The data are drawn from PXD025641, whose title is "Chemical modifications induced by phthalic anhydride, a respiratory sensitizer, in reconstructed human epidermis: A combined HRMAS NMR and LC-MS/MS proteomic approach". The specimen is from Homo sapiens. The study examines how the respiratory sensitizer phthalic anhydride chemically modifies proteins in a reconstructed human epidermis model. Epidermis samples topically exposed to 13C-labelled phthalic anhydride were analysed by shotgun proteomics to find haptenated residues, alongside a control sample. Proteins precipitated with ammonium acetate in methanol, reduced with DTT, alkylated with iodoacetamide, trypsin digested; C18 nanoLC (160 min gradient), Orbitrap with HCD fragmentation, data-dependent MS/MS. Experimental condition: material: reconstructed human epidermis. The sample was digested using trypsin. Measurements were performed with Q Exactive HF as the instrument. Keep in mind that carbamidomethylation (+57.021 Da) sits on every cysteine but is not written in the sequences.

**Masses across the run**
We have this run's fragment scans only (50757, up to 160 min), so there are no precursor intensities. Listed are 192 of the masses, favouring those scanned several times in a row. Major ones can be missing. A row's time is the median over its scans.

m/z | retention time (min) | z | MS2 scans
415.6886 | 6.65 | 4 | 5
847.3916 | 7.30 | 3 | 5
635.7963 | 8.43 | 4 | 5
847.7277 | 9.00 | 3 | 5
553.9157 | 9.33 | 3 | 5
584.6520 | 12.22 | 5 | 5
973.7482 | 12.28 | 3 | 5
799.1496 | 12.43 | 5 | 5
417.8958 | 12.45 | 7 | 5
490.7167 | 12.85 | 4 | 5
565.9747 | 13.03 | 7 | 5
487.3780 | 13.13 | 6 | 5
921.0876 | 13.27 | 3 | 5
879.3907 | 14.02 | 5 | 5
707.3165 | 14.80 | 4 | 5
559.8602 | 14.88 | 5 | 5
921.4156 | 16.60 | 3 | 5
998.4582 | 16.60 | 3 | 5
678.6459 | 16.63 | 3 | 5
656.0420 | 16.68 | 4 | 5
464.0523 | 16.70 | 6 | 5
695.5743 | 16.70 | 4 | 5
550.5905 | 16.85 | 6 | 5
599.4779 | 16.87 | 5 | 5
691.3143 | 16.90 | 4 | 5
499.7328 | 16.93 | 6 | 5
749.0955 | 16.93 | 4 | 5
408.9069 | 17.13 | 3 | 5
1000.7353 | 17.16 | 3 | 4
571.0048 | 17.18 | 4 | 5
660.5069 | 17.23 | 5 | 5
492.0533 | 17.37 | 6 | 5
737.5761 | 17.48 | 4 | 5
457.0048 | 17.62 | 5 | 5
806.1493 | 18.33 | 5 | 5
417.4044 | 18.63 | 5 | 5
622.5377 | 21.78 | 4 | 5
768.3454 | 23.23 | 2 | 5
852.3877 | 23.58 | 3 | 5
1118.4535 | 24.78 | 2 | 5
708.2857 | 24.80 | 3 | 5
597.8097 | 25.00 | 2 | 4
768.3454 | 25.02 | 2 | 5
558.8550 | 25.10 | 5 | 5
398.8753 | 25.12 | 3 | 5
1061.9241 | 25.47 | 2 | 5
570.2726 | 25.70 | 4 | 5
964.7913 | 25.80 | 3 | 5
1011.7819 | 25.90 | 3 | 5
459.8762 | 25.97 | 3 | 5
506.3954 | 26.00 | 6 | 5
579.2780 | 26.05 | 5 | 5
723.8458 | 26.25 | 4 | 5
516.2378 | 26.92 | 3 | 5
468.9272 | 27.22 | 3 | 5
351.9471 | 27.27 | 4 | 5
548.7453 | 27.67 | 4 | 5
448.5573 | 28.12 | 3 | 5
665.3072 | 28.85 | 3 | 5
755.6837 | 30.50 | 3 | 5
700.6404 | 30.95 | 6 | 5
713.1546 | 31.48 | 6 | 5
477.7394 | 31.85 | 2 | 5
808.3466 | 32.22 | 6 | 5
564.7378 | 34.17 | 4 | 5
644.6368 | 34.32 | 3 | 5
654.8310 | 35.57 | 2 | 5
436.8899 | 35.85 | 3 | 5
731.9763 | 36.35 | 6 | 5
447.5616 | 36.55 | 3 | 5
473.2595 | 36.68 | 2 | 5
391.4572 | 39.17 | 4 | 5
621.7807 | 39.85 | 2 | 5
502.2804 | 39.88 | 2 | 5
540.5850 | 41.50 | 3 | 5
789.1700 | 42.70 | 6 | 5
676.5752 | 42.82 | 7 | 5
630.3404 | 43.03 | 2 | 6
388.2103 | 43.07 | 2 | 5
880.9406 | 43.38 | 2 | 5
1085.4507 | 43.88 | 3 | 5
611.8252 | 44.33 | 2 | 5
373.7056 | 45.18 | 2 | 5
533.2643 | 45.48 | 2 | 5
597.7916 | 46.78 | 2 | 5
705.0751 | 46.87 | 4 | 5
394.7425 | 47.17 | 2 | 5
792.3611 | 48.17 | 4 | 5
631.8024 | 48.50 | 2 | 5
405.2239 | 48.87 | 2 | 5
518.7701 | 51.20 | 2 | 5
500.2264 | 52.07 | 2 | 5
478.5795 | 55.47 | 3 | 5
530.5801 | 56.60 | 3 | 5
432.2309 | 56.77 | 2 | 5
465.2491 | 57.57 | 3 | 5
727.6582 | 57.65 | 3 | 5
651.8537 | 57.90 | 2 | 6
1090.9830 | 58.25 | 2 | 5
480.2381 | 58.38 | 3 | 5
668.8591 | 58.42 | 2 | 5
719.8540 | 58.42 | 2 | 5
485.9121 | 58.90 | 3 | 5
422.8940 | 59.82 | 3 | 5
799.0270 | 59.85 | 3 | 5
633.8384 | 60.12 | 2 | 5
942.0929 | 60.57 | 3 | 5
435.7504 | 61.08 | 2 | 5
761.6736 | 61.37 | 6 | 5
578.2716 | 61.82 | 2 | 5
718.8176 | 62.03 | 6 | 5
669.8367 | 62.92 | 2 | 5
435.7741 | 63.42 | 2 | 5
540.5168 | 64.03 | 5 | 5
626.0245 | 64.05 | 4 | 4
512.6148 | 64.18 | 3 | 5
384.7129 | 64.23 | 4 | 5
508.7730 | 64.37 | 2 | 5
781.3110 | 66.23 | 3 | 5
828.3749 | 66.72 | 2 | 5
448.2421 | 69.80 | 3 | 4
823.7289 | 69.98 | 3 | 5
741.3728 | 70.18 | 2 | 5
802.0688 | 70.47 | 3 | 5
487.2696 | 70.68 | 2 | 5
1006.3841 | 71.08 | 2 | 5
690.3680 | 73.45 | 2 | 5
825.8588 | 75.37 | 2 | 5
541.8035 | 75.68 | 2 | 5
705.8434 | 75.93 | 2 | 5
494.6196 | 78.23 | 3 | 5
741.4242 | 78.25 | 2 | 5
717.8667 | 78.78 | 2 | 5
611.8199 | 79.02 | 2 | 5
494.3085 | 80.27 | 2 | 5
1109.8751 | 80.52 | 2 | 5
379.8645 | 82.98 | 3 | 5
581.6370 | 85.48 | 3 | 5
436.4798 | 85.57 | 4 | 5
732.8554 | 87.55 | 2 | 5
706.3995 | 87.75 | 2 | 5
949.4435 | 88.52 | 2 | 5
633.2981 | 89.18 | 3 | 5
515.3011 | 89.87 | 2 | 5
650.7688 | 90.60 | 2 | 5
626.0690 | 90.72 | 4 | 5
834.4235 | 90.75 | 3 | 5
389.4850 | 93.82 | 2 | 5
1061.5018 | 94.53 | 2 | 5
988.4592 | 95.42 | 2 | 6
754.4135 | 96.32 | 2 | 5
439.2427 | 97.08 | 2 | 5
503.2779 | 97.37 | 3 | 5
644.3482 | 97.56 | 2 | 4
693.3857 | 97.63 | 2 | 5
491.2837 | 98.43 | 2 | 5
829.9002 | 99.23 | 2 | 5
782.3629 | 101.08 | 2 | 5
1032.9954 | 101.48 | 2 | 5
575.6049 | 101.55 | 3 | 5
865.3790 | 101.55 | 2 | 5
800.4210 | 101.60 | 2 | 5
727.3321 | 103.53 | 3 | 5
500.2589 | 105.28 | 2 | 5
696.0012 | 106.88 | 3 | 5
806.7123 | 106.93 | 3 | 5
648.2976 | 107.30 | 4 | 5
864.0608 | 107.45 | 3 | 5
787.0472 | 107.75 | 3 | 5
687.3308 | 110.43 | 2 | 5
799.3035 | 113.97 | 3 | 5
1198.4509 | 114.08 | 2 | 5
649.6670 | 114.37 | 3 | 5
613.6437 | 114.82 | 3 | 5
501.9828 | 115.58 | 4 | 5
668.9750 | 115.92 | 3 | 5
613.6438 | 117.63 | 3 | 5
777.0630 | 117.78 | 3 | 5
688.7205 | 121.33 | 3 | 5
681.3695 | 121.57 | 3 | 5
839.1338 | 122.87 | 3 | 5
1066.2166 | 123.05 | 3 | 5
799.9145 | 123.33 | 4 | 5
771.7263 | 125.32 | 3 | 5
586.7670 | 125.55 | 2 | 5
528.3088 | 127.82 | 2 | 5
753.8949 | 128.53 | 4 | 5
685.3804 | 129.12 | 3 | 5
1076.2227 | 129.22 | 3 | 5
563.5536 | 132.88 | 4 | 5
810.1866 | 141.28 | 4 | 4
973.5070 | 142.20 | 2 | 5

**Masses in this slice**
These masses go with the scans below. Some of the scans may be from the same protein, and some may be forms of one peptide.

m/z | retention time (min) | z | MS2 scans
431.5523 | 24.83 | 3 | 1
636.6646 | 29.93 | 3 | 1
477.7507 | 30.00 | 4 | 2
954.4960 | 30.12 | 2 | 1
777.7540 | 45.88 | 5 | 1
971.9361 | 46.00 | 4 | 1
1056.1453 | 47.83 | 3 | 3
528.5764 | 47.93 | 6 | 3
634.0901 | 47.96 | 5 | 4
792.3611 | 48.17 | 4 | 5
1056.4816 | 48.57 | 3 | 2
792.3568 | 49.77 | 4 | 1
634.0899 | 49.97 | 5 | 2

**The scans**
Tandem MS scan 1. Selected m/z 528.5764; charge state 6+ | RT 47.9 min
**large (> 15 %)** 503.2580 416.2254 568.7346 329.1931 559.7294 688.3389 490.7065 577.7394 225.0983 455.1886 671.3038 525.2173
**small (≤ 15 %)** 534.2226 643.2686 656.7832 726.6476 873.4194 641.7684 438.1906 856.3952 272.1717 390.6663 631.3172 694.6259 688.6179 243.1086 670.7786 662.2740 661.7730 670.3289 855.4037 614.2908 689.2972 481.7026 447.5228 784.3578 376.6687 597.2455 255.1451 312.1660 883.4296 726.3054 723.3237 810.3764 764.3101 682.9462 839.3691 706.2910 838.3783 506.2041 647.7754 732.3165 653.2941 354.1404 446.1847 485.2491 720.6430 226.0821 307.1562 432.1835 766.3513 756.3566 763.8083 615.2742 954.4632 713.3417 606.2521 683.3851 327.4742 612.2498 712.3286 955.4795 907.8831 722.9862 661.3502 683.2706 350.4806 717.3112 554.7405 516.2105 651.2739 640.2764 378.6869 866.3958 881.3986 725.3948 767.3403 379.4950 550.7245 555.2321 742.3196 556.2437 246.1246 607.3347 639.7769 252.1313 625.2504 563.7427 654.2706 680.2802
Matched peaks: 272.1717 y2 +PR, 329.1931 y3 +G, 416.2254 y4 +S, 503.2580 y5 +S, 252.1313 y5^2+, 631.3172 y6 +Q, 688.3389 y7 +G, 873.4194 y9 +GQ, 225.0983 b2 +HS, 506.2041 b5 +GSH, 643.2686 b6 +H, 390.6663 b7^2+ +H, 455.1886 b8^2+ +E, 490.7065 b9^2+ +A, 327.4742 b9^3+, 534.2226 b10^2+ +S, 577.7394 b11^2+ +S, 670.7786 b12^2+ +W, 447.5228 b12^3+, 706.2910 b13^2+ +A, 763.8083 b14^2+ +D, 694.6259 b19^3+, 732.3165 b20^3+ +L, 784.3578 b22^3+ +VG, 255.1451 y2-17, 312.1660 y3-17, 485.2491 y5-18, 614.2908 y6-17, 307.1562 y6-18^2+, 670.3289 y7-18, 671.3038 y7-17, 855.4037 y9-18, 856.3952 y9-17, 954.4632 y10-18, 625.2504 b6-18, 446.1847 b8-18^2+, 481.7026 b9-18^2+, 525.2173 b10-18^2+, 568.7346 b11-18^2+, 661.7730 b12-18^2+, 615.2742 a6, 243.1086 internal GQG, 662.2740 b12-18^2+ isotope, 764.3101 b14^2+ isotope
What it could be:
1) HSGSHHHEASSWADSSR[Deamidated]HSLVGQGQSSGPR: 55%
2) HSGSHHHEASSWADSSRHSLVGQGQSSGPR isolated at M+1: 30%
The extra dalton could be deamidation or an isotope peak.

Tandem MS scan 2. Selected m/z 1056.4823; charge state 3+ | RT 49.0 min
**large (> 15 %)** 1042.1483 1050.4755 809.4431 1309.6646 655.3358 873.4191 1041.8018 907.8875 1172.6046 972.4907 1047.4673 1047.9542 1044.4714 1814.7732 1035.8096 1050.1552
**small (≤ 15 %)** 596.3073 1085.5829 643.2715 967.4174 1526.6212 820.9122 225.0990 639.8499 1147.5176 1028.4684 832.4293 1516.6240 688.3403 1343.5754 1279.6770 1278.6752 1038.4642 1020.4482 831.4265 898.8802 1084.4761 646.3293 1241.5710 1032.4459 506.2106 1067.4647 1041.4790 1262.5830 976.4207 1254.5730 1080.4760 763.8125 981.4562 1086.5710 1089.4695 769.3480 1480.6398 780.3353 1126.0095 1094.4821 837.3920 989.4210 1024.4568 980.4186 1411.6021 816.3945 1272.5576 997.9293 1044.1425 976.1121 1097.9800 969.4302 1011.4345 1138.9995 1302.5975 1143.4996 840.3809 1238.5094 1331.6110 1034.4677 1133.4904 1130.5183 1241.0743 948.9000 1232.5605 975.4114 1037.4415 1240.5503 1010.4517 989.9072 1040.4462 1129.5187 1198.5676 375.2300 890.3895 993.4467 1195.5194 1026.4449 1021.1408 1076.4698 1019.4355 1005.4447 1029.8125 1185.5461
Matched peaks: 688.3403 y7, 816.3945 y8 +Q, 873.4191 y9 +G, 972.4907 y10 +V, 1085.5829 y11 +L, 1172.6046 y12 +S, 1309.6646 y13 +H, 655.3358 y13^2+, 225.0990 b2 +HS, 506.2106 b5 +GSH, 643.2715 b6 +H, 780.3353 b7 +H, 980.4186 b9 +EA, 1411.6021 b13, 1526.6212 b14 +D, 763.8125 b14^2+, 646.3293 y13-18^2+, 1050.1552 parent-17^3+
What it could be:
1) HSGSHHHEASSWADSSRHSLVGQGQSSGPR isolated at M+2: 90%

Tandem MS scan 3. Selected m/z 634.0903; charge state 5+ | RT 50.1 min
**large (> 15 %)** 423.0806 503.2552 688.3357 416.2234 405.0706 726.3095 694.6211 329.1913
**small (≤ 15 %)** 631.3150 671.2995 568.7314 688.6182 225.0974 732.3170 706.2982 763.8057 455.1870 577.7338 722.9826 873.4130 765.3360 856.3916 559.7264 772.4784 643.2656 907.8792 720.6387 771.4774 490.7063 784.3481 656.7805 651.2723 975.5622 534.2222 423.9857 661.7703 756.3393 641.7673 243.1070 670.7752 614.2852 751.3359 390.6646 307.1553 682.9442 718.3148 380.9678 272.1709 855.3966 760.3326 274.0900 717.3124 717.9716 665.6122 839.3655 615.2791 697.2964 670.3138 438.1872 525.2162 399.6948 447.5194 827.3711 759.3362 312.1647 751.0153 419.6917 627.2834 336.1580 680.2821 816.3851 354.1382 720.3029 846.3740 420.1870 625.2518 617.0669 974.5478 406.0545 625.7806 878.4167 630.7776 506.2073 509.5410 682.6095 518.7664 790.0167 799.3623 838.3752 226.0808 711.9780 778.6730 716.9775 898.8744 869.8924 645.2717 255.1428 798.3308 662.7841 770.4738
Matched peaks: 272.1709 y2 +PR, 329.1913 y3 +G, 416.2234 y4 +S, 503.2552 y5 +S, 631.3150 y6 +Q, 688.3357 y7 +G, 816.3851 y8 +Q, 873.4130 y9 +G, 878.4167 y17^2+, 225.0974 b2 +HS, 506.2073 b5 +GSH, 643.2656 b6 +H, 390.6646 b7^2+ +H, 455.1870 b8^2+ +E, 490.7063 b9^2+ +A, 534.2222 b10^2+ +S, 577.7338 b11^2+ +S, 670.7752 b12^2+ +W, 447.5194 b12^3+, 706.2982 b13^2+ +A, 763.8057 b14^2+ +D, 509.5410 b14^3+, 665.6122 b18^3+, 694.6211 b19^3+ +S, 732.3170 b20^3+ +L, 765.3360 b21^3+ +V, 784.3481 b22^3+ +G, 255.1428 y2-17, 312.1647 y3-17, 614.2852 y6-17, 307.1553 y6-18^2+, 671.2995 y7-17, 336.1580 y7-17^2+, 799.3623 y8-17, 399.6948 y8-18^2+, 855.3966 y9-18, 856.3916 y9-17, 625.2518 b6-18, 525.2162 b10-18^2+, 568.7314 b11-18^2+, 661.7703 b12-18^2+, 697.2964 b13-18^2+, 243.1070 internal GQG
What it could be:
1) HSGSHHHEASSWADSSR[Deamidated]HSLVGQGQSSGPR: 70%
2) HSGSHHHEASSWADSSRHSLVGQGQSSGPR isolated at M+1: 10%
The extra dalton could be deamidation or an isotope peak.

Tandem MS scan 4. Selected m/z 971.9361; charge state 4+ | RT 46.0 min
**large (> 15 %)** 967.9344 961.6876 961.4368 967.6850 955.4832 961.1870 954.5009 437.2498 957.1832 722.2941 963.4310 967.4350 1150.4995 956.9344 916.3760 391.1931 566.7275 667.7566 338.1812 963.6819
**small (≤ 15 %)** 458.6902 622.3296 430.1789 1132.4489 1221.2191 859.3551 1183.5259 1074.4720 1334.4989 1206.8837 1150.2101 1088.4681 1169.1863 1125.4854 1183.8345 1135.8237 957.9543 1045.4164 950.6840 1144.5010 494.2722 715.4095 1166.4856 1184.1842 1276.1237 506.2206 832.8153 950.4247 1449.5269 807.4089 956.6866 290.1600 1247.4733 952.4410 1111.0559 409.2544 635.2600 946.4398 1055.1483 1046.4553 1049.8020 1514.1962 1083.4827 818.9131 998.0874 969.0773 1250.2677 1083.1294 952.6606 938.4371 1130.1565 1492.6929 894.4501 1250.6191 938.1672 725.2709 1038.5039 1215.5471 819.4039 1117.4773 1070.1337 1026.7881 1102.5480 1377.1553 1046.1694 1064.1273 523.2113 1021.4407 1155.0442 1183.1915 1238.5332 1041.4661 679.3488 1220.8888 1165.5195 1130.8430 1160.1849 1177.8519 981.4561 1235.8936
Matched peaks: 391.1931 y3 +SER, 506.2206 y4 +D, 635.2600 y5 +E, 722.2941 y6 +S, 859.3551 y7 +H, 430.1789 y7^2+, 916.3760 y8 +G, 458.6902 y8^2+, 1045.4164 y9 +E, 523.2113 y9^2+, 1132.4489 y10 +S, 566.7275 y10^2+, 1247.4733 y11 +D, 1334.4989 y12 +S, 667.7566 y12^2+, 1449.5269 y13 +D, 725.2709 y13^2+, 832.8153 y15^2+ +SQ, 338.1812 b3 +HSL, 437.2498 b4 +V, 494.2722 b5 +G, 622.3296 b6 +Q, 679.3488 b7 +G, 807.4089 b8 +Q, 1038.5039 b11 +SSG, 409.2544 a4
What it could be:
1) HSLVGQGQSSGPRTSRPRGSSVSQDSDSEGHSEDSER isolated at M+2: 75%
2) HSLVGQGQSSGPRTSRPRGSSVSQ[Deamidated]DSDSEGHSEDSER isolated at M+1: 15%
The extra dalton could be deamidation or an isotope peak.

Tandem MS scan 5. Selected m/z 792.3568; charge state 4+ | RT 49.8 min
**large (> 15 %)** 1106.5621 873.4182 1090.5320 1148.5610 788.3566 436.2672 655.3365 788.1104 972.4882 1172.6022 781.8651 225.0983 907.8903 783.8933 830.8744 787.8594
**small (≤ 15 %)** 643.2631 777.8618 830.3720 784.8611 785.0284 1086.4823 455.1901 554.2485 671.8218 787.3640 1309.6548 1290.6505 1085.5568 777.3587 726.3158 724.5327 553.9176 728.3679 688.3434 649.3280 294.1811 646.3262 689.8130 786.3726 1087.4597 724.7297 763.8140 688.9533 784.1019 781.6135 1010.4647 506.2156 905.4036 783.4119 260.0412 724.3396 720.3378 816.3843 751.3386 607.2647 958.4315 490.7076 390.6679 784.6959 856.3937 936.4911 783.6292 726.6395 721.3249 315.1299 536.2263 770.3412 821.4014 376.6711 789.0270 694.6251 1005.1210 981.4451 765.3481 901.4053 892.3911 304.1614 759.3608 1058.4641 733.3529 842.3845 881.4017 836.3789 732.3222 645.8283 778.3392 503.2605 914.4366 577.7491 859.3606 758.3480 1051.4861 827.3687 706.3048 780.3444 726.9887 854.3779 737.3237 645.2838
Matched peaks: 503.2605 y5, 688.3434 y7 +GQ, 816.3843 y8 +Q, 873.4182 y9 +G, 972.4882 y10 +V, 1085.5568 y11 +L, 1172.6022 y12 +S, 1309.6548 y13 +H, 655.3365 y13^2+, 981.4451 y28^3+, 1010.4647 y29^3+ +S, 225.0983 b2 +HS, 506.2156 b5 +GSH, 643.2631 b6 +H, 390.6679 b7^2+ +H, 455.1901 b8^2+ +E, 490.7076 b9^2+ +A, 577.7491 b11^2+ +SS, 706.3048 b13^2+ +WA, 763.8140 b14^2+ +D, 694.6251 b19^3+, 732.3222 b20^3+ +L, 765.3481 b21^3+ +V, 856.3937 y9-17, 646.3262 y13-18^2+, 787.8594 parent-18^4+, 788.1104 parent-17^4+, 788.3566 parent-17^4+ isotope
What it could be:
1) HSGSHHHEASSWADSSR[Deamidated]HSLVGQGQSSGPR: 90%

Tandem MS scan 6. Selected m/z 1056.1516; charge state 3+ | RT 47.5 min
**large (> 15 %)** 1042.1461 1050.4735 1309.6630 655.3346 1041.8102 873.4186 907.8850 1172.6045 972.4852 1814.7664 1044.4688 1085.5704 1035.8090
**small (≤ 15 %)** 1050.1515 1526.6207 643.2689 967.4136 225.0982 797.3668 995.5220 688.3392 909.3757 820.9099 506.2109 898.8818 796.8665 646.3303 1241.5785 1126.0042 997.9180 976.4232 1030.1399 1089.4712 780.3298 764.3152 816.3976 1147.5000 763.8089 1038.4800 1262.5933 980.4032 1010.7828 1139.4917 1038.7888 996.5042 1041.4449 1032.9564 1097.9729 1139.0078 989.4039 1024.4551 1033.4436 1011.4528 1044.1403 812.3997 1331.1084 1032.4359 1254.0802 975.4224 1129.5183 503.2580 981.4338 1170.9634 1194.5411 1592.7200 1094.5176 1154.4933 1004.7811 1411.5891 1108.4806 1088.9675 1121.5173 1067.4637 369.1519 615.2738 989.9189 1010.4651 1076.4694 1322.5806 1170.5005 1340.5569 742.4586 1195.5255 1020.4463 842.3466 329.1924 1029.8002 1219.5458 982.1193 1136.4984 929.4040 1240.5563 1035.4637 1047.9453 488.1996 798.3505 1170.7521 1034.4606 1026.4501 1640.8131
The same neutral mass as scan 5, at another charge, but 2 min earlier. Shared peaks include that scan's y8, y9, y10, y11, y12, y13, y13^2+ and y29^3+.
Matched peaks: 329.1924 y3 +GPR, 503.2580 y5 +SS, 688.3392 y7 +GQ, 816.3976 y8 +Q, 873.4186 y9 +G, 972.4852 y10 +V, 1085.5704 y11 +L, 1172.6045 y12 +S, 1309.6630 y13 +H, 655.3346 y13^2+, 1640.8131 y16 +SSR[Deamidated], 820.9099 y16^2+, 1262.5933 y24^2+, 1331.1084 y25^2+ +H, 1010.4651 y29^3+, 225.0982 b2 +HS, 369.1519 b4 +GS, 506.2109 b5 +H, 643.2689 b6 +H, 780.3298 b7 +H, 909.3757 b8 +E, 980.4032 b9 +A, 1340.5569 b12 +SSW, 1411.5891 b13 +A, 1526.6207 b14 +D, 763.8089 b14^2+, 997.9180 b18^2+, 1041.4449 b19^2+ +S, 1097.9729 b20^2+ +L, 1147.5000 b21^2+ +V, 646.3303 y13-18^2+, 812.3997 y16-17^2+, 1254.0802 y24-17^2+, 488.1996 b5-18, 989.4039 b18-17^2+, 1032.4359 b19-18^2+, 1088.9675 b20-18^2+, 1089.4712 b20-17^2+, 1139.0078 b21-17^2+, 615.2738 a6, 1050.1515 parent-18^3+, 1050.4735 parent-17^3+, 764.3152 b14^2+ isotope
What it could be:
1) HSGSHHHEASSWADSSR[Deamidated]HSLVGQGQSSGPR: 90%

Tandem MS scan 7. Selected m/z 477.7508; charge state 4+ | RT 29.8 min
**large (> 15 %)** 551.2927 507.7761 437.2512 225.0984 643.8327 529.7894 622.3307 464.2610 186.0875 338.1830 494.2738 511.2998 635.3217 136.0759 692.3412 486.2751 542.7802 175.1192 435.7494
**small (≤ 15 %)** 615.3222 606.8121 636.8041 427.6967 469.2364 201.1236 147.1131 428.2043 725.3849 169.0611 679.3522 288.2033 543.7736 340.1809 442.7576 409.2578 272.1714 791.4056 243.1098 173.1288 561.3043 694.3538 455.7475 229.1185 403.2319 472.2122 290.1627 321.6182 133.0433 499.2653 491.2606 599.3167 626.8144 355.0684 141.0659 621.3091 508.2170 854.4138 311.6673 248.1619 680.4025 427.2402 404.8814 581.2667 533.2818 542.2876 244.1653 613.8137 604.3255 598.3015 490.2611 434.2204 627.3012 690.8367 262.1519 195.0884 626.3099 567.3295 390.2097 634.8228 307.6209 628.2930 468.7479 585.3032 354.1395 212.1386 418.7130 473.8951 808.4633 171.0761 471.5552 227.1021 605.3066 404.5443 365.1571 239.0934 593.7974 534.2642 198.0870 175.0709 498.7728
Matched peaks: 175.1192 y1 +R, 272.1714 y2 +P, 435.7494 y7^2+, 464.2610 y8^2+ +G, 507.7761 y9^2+ +S, 551.2927 y10^2+ +S, 615.3222 y11^2+ +Q, 643.8327 y12^2+ +G, 225.0984 b2 +HS, 338.1830 b3 +L, 437.2512 b4 +V, 494.2738 b5 +G, 622.3307 b6 +Q, 311.6673 b6^2+, 679.3522 b7 +G, 340.1809 b7^2+, 427.2402 y7-17^2+, 455.7475 y8-17^2+, 498.7728 y9-18^2+, 499.2653 y9-17^2+, 542.2876 y10-18^2+, 542.7802 y10-17^2+, 606.8121 y11-17^2+, 634.8228 y12-18^2+, 635.3217 y12-17^2+, 604.3255 b6-18, 605.3066 b6-17, 409.2578 a4, 173.1288 internal SL-28, 175.0709 internal SS, 186.0875 internal GQ, 201.1236 internal SL, 243.1098 internal GQG
What it could be:
1) HSLVGQGQSSGPR[Deamidated]TSRPR: 50%
2) HSLVGQGQSSGPRTSR[Deamidated]PR: 40%
The doubt is over which residue is modified.

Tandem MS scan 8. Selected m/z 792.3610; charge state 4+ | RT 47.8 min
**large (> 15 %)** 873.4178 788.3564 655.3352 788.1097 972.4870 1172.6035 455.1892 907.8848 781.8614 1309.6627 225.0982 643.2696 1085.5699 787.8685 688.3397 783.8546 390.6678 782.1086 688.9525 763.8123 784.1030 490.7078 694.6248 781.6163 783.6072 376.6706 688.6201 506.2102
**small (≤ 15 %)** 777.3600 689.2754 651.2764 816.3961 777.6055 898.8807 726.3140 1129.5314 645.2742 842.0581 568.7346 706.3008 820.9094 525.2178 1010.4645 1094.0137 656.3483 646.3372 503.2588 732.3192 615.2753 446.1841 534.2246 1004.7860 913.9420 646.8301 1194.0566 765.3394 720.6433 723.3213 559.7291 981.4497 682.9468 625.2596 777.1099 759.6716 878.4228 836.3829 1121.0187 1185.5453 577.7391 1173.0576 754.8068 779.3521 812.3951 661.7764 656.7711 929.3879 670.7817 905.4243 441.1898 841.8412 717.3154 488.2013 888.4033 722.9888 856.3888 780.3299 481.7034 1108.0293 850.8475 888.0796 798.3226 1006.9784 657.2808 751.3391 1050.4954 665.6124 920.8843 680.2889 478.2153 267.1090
The same precursor as scan 5, but 2 min earlier. The peaks in common include that scan's y9, y10, y11, y12, y13, y13^2+, y28^3+ and y29^3+.
Matched peaks: 503.2588 y5, 688.3397 y7 +GQ, 816.3961 y8 +Q, 873.4178 y9 +G, 972.4870 y10 +V, 1085.5699 y11 +L, 1172.6035 y12 +S, 1309.6627 y13 +H, 655.3352 y13^2+, 820.9094 y16^2+ +SSR[Deamidated], 878.4228 y17^2+ +D, 913.9420 y18^2+ +A, 1006.9784 y19^2+ +W, 1050.4954 y20^2+ +S, 1094.0137 y21^2+ +S, 1129.5314 y22^2+ +A, 1194.0566 y23^2+ +E, 842.0581 y24^3+ +H, 981.4497 y28^3+, 1010.4645 y29^3+ +S, 225.0982 b2 +HS, 506.2102 b5 +GSH, 643.2696 b6 +H, 780.3299 b7 +H, 390.6678 b7^2+, 455.1892 b8^2+ +E, 490.7078 b9^2+ +A, 534.2246 b10^2+ +S, 577.7391 b11^2+ +S, 670.7817 b12^2+ +W, 706.3008 b13^2+ +A, 763.8123 b14^2+ +D, 850.8475 b16^2+ +SS, 929.3879 b17^2+ +R[Deamidated], 665.6124 b18^3+ +H, 694.6248 b19^3+ +S, 732.3192 b20^3+ +L, 765.3394 b21^3+ +V, 856.3888 y9-17, 812.3951 y16-17^2+, 905.4243 y18-17^2+, 1121.0187 y22-17^2+, 1185.5453 y23-17^2+, 488.2013 b5-18, 625.2596 b6-18, 446.1841 b8-18^2+, 481.7034 b9-18^2+, 525.2178 b10-18^2+, 568.7346 b11-18^2+, 661.7764 b12-18^2+, 754.8068 b14-18^2+, 798.3226 b15-18^2+, 841.8412 b16-18^2+, 478.2153 a5, 615.2753 a6, 788.1097 parent-17^4+, 267.1090 internal HE, 788.3564 parent-17^4+ isotope
What it could be:
1) HSGSHHHEASSWADSSR[Deamidated]HSLVGQGQSSGPR: 90%

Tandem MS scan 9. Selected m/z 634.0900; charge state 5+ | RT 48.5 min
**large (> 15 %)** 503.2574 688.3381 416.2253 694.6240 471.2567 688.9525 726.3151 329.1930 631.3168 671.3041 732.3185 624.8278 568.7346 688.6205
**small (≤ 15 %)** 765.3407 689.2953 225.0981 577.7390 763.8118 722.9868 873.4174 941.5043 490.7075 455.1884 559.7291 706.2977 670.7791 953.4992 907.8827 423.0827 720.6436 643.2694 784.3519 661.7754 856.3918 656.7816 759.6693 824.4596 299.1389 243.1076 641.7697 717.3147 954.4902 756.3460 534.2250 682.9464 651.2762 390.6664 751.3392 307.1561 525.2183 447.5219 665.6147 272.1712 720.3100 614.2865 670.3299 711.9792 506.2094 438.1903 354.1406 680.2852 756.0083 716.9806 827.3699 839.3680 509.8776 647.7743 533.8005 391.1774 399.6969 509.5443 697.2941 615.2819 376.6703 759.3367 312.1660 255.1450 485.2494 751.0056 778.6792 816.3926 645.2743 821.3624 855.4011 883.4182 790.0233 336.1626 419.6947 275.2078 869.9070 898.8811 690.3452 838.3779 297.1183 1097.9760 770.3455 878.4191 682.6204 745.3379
Same neutral mass as scan 8, at another charge. The peaks in common include that scan's b19^3+, b20^3+, b21^3+, y5, y7, y8, y9 and y17^2+.
Matched peaks: 272.1712 y2 +PR, 329.1930 y3 +G, 416.2253 y4 +S, 503.2574 y5 +S, 631.3168 y6 +Q, 688.3381 y7 +G, 816.3926 y8 +Q, 873.4174 y9 +G, 878.4191 y17^2+, 225.0981 b2 +HS, 506.2094 b5 +GSH, 643.2694 b6 +H, 390.6664 b7^2+ +H, 455.1884 b8^2+ +E, 490.7075 b9^2+ +A, 534.2250 b10^2+ +S, 577.7390 b11^2+ +S, 670.7791 b12^2+ +W, 447.5219 b12^3+, 706.2977 b13^2+ +A, 763.8118 b14^2+ +D, 509.5443 b14^3+, 665.6147 b18^3+, 694.6240 b19^3+ +S, 1097.9760 b20^2+ +L, 732.3185 b20^3+, 765.3407 b21^3+ +V, 784.3519 b22^3+ +G, 255.1450 y2-17, 312.1660 y3-17, 485.2494 y5-18, 614.2865 y6-17, 307.1561 y6-18^2+, 670.3299 y7-18, 671.3041 y7-17, 336.1626 y7-17^2+, 399.6969 y8-18^2+, 855.4011 y9-18, 856.3918 y9-17, 869.9070 y17-17^2+, 525.2183 b10-18^2+, 568.7346 b11-18^2+, 661.7754 b12-18^2+, 697.2941 b13-18^2+, 243.1076 internal GQG, 509.8776 b14^3+ isotope
What it could be:
1) HSGSHHHEASSWADSSR[Deamidated]HSLVGQGQSSGPR: 80%

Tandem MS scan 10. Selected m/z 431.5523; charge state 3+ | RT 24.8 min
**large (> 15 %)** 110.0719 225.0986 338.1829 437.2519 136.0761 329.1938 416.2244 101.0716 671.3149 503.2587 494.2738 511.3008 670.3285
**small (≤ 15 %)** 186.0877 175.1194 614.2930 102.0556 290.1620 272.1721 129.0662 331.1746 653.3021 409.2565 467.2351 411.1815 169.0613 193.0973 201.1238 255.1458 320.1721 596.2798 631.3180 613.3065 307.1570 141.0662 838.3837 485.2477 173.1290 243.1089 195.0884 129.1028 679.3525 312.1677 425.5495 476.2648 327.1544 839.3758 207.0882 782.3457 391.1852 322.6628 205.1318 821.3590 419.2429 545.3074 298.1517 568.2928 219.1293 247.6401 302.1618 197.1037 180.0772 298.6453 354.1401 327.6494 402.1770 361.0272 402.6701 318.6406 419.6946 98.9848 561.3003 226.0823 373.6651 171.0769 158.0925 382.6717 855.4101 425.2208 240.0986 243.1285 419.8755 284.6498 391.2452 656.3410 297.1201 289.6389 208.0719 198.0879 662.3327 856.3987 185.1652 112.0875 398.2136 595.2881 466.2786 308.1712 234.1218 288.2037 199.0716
Matched peaks: 175.1194 y1 +R, 272.1721 y2 +P, 329.1938 y3 +G, 416.2244 y4 +S, 503.2587 y5 +S, 614.2930 y6 +Q[Ammonia-loss], 671.3149 y7 +G, 856.3987 y9 +GQ, 225.0986 b2 +HS, 338.1829 b3 +L, 437.2519 b4 +V, 219.1293 b4^2+, 494.2738 b5 +G, 247.6401 b5^2+, 679.3525 b7 +QG, 158.0925 y1-17, 255.1458 y2-17, 312.1677 y3-17, 398.2136 y4-18, 485.2477 y5-18, 243.1285 y5-18^2+, 596.2798 y6-18, 298.6453 y6-18^2+, 653.3021 y7-18, 327.1544 y7-18^2+, 327.6494 y7-17^2+, 782.3457 y8-17, 391.1852 y8-18^2+, 838.3837 y9-18, 419.6946 y9-18^2+, 207.0882 b2-18, 320.1721 b3-18, 419.2429 b4-18, 476.2648 b5-18, 662.3327 b7-17, 331.1746 b7-18^2+, 197.1037 a2, 409.2565 a4, 466.2786 a5, 425.5495 parent-18^3+, 141.0662 internal GQ[Ammonia-loss]-28, 169.0613 internal GQ[Ammonia-loss], 171.0769 internal Q[Ammonia-loss]S-28, 173.1290 internal SL-28, 186.0877 internal GQ, 199.0716 internal Q[Ammonia-loss]S, 201.1238 internal SL, 243.1089 internal GQG, 297.1201 internal QGQ[Ammonia-loss], 354.1401 internal GQGQ[Ammonia-loss], 101.0716 Q immonium, 110.0719 H immonium, 112.0875 R-17 immonium
What it could be:
1) HSLVGQGQ[Ammonia-loss]SSGPR: 40%

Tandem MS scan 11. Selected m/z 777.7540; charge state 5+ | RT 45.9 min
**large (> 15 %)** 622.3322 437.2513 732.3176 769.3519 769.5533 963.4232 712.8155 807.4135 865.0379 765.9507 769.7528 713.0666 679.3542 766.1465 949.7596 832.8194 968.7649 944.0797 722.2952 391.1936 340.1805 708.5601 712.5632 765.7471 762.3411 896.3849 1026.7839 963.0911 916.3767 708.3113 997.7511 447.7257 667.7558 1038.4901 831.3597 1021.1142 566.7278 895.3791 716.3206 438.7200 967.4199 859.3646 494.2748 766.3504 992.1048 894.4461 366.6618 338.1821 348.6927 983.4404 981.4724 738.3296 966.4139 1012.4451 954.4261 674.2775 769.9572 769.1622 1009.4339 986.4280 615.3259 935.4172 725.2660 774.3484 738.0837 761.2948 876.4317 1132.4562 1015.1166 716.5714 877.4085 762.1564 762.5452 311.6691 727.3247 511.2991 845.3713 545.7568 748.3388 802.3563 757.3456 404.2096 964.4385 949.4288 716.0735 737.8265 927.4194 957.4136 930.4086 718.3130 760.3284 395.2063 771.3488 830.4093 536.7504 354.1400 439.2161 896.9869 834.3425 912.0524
Matched peaks: 391.1936 y3 +SER, 722.2952 y6 +SED, 859.3646 y7 +H, 916.3767 y8 +G, 1132.4562 y10 +SE, 566.7278 y10^2+, 667.7558 y12^2+ +SD, 725.2660 y13^2+ +D, 832.8194 y15^2+ +SQ, 338.1821 b3 +HSL, 437.2513 b4 +V, 494.2748 b5 +G, 622.3322 b6 +Q, 311.6691 b6^2+, 679.3542 b7 +G, 340.1805 b7^2+, 807.4135 b8 +Q, 404.2096 b8^2+, 894.4461 b9 +S, 447.7257 b9^2+, 981.4724 b10 +S, 1038.4901 b11 +G, 395.2063 b8-18^2+, 876.4317 b9-18, 877.4085 b9-17, 438.7200 b9-18^2+, 439.2161 b9-17^2+, 354.1400 internal HSE
What it could be:
1) HSLVGQGQSSGPRTSRPRGSSVSQDSDSEGHSEDSER isolated at M+2: 70%
2) HSLVGQGQSSGPRTSRPRGSSVSQ[Deamidated]DSDSEGHSEDSER isolated at M+1: 15%
The extra dalton could be deamidation or an isotope peak.

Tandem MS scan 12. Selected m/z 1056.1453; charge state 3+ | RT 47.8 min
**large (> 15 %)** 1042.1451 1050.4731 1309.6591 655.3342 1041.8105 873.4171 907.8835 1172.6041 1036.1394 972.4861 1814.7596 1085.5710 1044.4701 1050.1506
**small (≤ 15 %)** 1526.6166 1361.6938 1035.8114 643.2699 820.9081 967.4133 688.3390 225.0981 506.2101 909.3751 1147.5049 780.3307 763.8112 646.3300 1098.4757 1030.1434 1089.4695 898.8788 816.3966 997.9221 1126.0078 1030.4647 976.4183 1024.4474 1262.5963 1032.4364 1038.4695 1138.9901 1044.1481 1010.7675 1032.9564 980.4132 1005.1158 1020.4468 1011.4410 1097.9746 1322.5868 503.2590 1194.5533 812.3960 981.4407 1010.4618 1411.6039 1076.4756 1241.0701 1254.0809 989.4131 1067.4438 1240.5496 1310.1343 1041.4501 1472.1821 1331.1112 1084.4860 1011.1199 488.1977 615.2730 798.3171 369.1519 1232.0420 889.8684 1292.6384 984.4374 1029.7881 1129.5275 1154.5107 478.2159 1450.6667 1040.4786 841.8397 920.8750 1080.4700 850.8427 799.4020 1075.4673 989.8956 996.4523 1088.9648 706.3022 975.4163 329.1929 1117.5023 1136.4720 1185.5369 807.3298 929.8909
Same neutral mass as scan 8, at another charge and at about the same time. Shared peaks include scan 8's y10, y11, y12, y13, y13^2+, y16^2+, y22^2+ and y29^3+.
Matched peaks: 329.1929 y3 +GPR, 503.2590 y5 +SS, 688.3390 y7 +GQ, 816.3966 y8 +Q, 873.4171 y9 +G, 972.4861 y10 +V, 1085.5710 y11 +L, 1172.6041 y12 +S, 1309.6591 y13 +H, 655.3342 y13^2+, 820.9081 y16^2+ +SSR[Deamidated], 1129.5275 y22^2+, 1262.5963 y24^2+ +HE, 1331.1112 y25^2+ +H, 1010.4618 y29^3+, 225.0981 b2 +HS, 369.1519 b4 +GS, 506.2101 b5 +H, 643.2699 b6 +H, 780.3307 b7 +H, 909.3751 b8 +E, 980.4132 b9 +A, 1067.4438 b10 +S, 1411.6039 b13 +SWA, 706.3022 b13^2+, 1526.6166 b14 +D, 763.8112 b14^2+, 807.3298 b15^2+ +S, 850.8427 b16^2+ +S, 997.9221 b18^2+ +R[Deamidated]H, 1097.9746 b20^2+ +SL, 1147.5049 b21^2+ +V, 1292.6384 y13-17, 646.3300 y13-18^2+, 812.3960 y16-17^2+, 1185.5369 y23-17^2+, 1254.0809 y24-17^2+, 1322.5868 y25-17^2+, 488.1977 b5-18, 1136.4720 b11-18, 798.3171 b15-18^2+, 841.8397 b16-18^2+, 920.8750 b17-17^2+, 989.4131 b18-17^2+, 1032.4364 b19-18^2+, 1088.9648 b20-18^2+, 1089.4695 b20-17^2+, 1138.9901 b21-17^2+, 478.2159 a5, 615.2730 a6, 1050.1506 parent-18^3+, 1050.4731 parent-17^3+, 1098.4757 b20^2+ isotope
What it could be:
1) HSGSHHHEASSWADSSR[Deamidated]HSLVGQGQSSGPR: 90%

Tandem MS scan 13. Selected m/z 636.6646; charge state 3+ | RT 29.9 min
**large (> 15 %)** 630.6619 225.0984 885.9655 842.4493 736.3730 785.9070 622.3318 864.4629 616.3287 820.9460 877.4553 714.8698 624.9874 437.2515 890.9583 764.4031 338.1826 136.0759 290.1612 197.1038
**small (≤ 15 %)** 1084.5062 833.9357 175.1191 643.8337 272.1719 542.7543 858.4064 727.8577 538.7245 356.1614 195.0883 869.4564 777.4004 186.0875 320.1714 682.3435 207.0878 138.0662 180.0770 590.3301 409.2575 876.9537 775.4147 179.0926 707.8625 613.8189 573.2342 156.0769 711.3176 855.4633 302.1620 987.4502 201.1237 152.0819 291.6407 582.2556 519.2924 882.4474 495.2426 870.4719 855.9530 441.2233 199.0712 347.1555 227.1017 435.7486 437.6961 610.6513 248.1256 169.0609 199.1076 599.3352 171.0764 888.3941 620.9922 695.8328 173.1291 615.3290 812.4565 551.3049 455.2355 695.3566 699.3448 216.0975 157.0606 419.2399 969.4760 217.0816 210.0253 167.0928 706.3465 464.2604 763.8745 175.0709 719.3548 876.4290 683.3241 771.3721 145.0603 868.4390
Matched peaks: 175.1191 y1 +R, 272.1719 y2 +P, 435.7486 y7^2+, 464.2604 y8^2+ +G, 643.8337 y12^2+, 707.8625 y13^2+ +Q, 736.3730 y14^2+ +G, 785.9070 y15^2+ +V, 842.4493 y16^2+ +L, 885.9655 y17^2+ +S, 225.0984 b2 +HS, 338.1826 b3 +L, 437.2515 b4 +V, 622.3318 b6 +GQ, 699.3448 y13-17^2+, 727.8577 y14-17^2+, 777.4004 y15-17^2+, 833.9357 y16-17^2+, 876.9537 y17-18^2+, 877.4553 y17-17^2+, 207.0878 b2-18, 320.1714 b3-18, 419.2399 b4-18, 876.4290 b9-18, 197.1038 a2, 409.2575 a4, 630.6619 parent-18^3+, 145.0603 internal SG, 157.0606 internal SS-18, 173.1291 internal SL-28, 175.0709 internal SS, 186.0875 internal GQ, 201.1237 internal SL, 216.0975 internal QS
What it could be:
1) HSLVGQGQSSGPR[Deamidated]TSRPR: 60%
2) HSLVGQGQSSGPRTSR[Deamidated]PR: 25%
The doubt is over which residue is modified.

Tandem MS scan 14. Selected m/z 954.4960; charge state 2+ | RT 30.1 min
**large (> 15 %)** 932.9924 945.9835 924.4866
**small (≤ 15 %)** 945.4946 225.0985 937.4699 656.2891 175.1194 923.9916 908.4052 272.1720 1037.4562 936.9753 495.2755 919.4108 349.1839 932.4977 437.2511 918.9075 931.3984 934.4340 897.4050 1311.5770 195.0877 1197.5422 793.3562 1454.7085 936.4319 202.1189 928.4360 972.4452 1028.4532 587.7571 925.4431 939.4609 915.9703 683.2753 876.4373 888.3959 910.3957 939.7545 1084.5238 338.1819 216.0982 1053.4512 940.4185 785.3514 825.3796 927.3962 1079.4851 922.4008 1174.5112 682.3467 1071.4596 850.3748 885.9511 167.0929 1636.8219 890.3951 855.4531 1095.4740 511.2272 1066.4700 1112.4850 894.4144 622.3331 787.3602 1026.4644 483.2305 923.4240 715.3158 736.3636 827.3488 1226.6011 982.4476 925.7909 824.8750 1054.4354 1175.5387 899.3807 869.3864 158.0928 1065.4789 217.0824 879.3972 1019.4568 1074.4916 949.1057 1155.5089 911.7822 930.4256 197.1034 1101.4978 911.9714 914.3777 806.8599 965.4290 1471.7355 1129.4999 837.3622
Matched peaks: 175.1194 y1 +R, 272.1720 y2 +P, 1471.7355 y14, 736.3636 y14^2+, 225.0985 b2 +HS, 338.1819 b3 +L, 437.2511 b4 +V, 622.3331 b6 +GQ, 1636.8219 b16, 158.0928 y1-17, 1454.7085 y14-17, 876.4373 b9-18, 197.1034 a2, 945.4946 parent-18^2+, 945.9835 parent-17^2+
What it could be:
1) HSLVGQGQSSGPR[Deamidated]TSRPR: 30%
2) HSLVGQGQSSGPRTSR[Deamidated]PR: 25%
3) HSLVGQGQ[Deamidated]SSGPRTSRPR: 15%
The doubt is over which residue is modified.

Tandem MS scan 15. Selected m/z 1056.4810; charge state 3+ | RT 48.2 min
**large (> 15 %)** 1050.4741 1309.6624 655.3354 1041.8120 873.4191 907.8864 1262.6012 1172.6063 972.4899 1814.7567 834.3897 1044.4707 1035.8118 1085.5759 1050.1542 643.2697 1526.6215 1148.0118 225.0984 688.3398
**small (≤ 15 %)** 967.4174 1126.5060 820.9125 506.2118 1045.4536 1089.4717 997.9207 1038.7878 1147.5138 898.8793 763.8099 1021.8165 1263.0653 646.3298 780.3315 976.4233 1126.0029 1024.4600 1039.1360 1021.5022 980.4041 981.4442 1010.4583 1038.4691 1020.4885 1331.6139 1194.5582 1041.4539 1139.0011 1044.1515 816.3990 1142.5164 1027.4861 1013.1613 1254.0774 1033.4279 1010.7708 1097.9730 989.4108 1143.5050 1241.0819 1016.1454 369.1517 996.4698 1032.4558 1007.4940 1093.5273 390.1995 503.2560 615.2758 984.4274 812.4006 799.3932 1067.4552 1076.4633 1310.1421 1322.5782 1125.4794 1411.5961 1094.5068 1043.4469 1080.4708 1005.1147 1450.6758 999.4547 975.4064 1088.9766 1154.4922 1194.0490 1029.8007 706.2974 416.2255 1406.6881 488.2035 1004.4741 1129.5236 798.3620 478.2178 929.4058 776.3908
Matched peaks: 416.2255 y4, 503.2560 y5 +S, 688.3398 y7 +GQ, 816.3990 y8 +Q, 873.4191 y9 +G, 972.4899 y10 +V, 1085.5759 y11 +L, 1172.6063 y12 +S, 1309.6624 y13 +H, 655.3354 y13^2+, 1093.5273 y21^2+, 225.0984 b2 +HS, 369.1517 b4 +GS, 506.2118 b5 +H, 643.2697 b6 +H, 780.3315 b7 +H, 980.4041 b9 +EA, 1067.4552 b10 +S, 1411.5961 b13 +SWA, 706.2974 b13^2+, 1526.6215 b14 +D, 763.8099 b14^2+, 646.3298 y13-18^2+, 488.2035 b5-18, 1088.9766 b20-17^2+, 478.2178 a5, 615.2758 a6, 1050.1542 parent-17^3+, 1089.4717 b20-17^2+ isotope
What it could be:
1) HSGSHHHEASSWADSSRHSLVGQGQSSGPR isolated at M+2: 99%

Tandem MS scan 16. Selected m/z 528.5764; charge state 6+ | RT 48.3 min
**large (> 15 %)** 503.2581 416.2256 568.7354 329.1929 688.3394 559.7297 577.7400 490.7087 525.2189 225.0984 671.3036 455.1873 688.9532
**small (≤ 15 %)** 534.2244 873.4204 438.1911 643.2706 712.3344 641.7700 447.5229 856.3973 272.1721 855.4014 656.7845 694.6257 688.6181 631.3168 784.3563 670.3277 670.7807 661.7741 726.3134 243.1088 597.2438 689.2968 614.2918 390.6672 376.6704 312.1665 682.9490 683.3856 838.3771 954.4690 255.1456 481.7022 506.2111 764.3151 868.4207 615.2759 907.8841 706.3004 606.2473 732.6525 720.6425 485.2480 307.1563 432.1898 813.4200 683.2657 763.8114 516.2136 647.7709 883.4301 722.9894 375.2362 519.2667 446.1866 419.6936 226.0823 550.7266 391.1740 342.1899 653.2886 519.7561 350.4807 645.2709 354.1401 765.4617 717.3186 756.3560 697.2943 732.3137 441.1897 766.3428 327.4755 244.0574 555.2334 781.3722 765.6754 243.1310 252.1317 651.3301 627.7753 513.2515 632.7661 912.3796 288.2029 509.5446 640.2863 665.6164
The same neutral mass as scan 8, in a different charge state. Shared peaks include scan 8's b13^2+, b14^2+, b18^3+, b19^3+, b20^3+, y5, y7 and y9.
Matched peaks: 272.1721 y2 +PR, 329.1929 y3 +G, 416.2256 y4 +S, 503.2581 y5 +S, 252.1317 y5^2+, 631.3168 y6 +Q, 688.3394 y7 +G, 873.4204 y9 +GQ, 225.0984 b2 +HS, 506.2111 b5 +GSH, 643.2706 b6 +H, 390.6672 b7^2+ +H, 455.1873 b8^2+ +E, 490.7087 b9^2+ +A, 327.4755 b9^3+, 534.2244 b10^2+ +S, 577.7400 b11^2+ +S, 670.7807 b12^2+ +W, 447.5229 b12^3+, 706.3004 b13^2+ +A, 763.8114 b14^2+ +D, 509.5446 b14^3+, 665.6164 b18^3+, 694.6257 b19^3+ +S, 732.3137 b20^3+ +L, 784.3563 b22^3+ +VG, 255.1456 y2-17, 312.1665 y3-17, 485.2480 y5-18, 614.2918 y6-17, 307.1563 y6-18^2+, 670.3277 y7-18, 855.4014 y9-18, 856.3973 y9-17, 954.4690 y10-18, 446.1866 b8-18^2+, 481.7022 b9-18^2+, 525.2189 b10-18^2+, 568.7354 b11-18^2+, 661.7741 b12-18^2+, 697.2943 b13-18^2+, 615.2759 a6, 243.1088 internal GQG, 432.1898 internal ASSW, 732.6525 b20^3+ isotope, 764.3151 b14^2+ isotope
What it could be:
1) HSGSHHHEASSWADSSR[Deamidated]HSLVGQGQSSGPR: 70%
2) HSGSHHHEASSWADSSRHSLVGQGQSSGPR isolated at M+1: 20%
The extra dalton could be deamidation or an isotope peak.

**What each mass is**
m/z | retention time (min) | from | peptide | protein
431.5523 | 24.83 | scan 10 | HSLVGQGQ[Ammonia-loss]SSGPR (only a guess) | FLG, if the peptide is right
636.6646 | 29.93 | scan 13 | HSLVGQGQSSGPR[Deamidated]TSRPR (site uncertain) | FLG
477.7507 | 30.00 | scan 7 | HSLVGQGQSSGPR[Deamidated]TSRPR (site uncertain) | FLG
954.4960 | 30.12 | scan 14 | HSLVGQGQSSGPR[Deamidated]TSRPR (only a guess) | FLG, if the peptide is right
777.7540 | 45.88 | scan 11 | HSLVGQGQSSGPRTSRPRGSSVSQDSDSEGHSEDSER isolated at M+2 (uncertain) | FLG
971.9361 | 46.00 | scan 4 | HSLVGQGQSSGPRTSRPRGSSVSQDSDSEGHSEDSER isolated at M+2 (uncertain) | FLG
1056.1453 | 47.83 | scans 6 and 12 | HSGSHHHEASSWADSSR[Deamidated]HSLVGQGQSSGPR | FLG
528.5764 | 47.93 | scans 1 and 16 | HSGSHHHEASSWADSSR[Deamidated]HSLVGQGQSSGPR (uncertain) | FLG
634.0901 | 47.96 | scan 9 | HSGSHHHEASSWADSSR[Deamidated]HSLVGQGQSSGPR (uncertain) | FLG, if the peptide is right
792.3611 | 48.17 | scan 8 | HSGSHHHEASSWADSSR[Deamidated]HSLVGQGQSSGPR | FLG
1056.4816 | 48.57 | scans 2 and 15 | HSGSHHHEASSWADSSRHSLVGQGQSSGPR isolated at M+2 | FLG
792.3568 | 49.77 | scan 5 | HSGSHHHEASSWADSSR[Deamidated]HSLVGQGQSSGPR | FLG
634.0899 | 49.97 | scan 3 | HSGSHHHEASSWADSSR[Deamidated]HSLVGQGQSSGPR (uncertain) | FLG, if the peptide is right

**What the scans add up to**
- Scans 1, 2, 4, 5, 6, 7, 8, 11, 12, 13, 15 and 16: 3 peptides of Filaggrin (FLG, P20930). These scans cover residues 2205-2258 of its 4061 residues. Scans 3, 9, 10 and 14 may belong here too.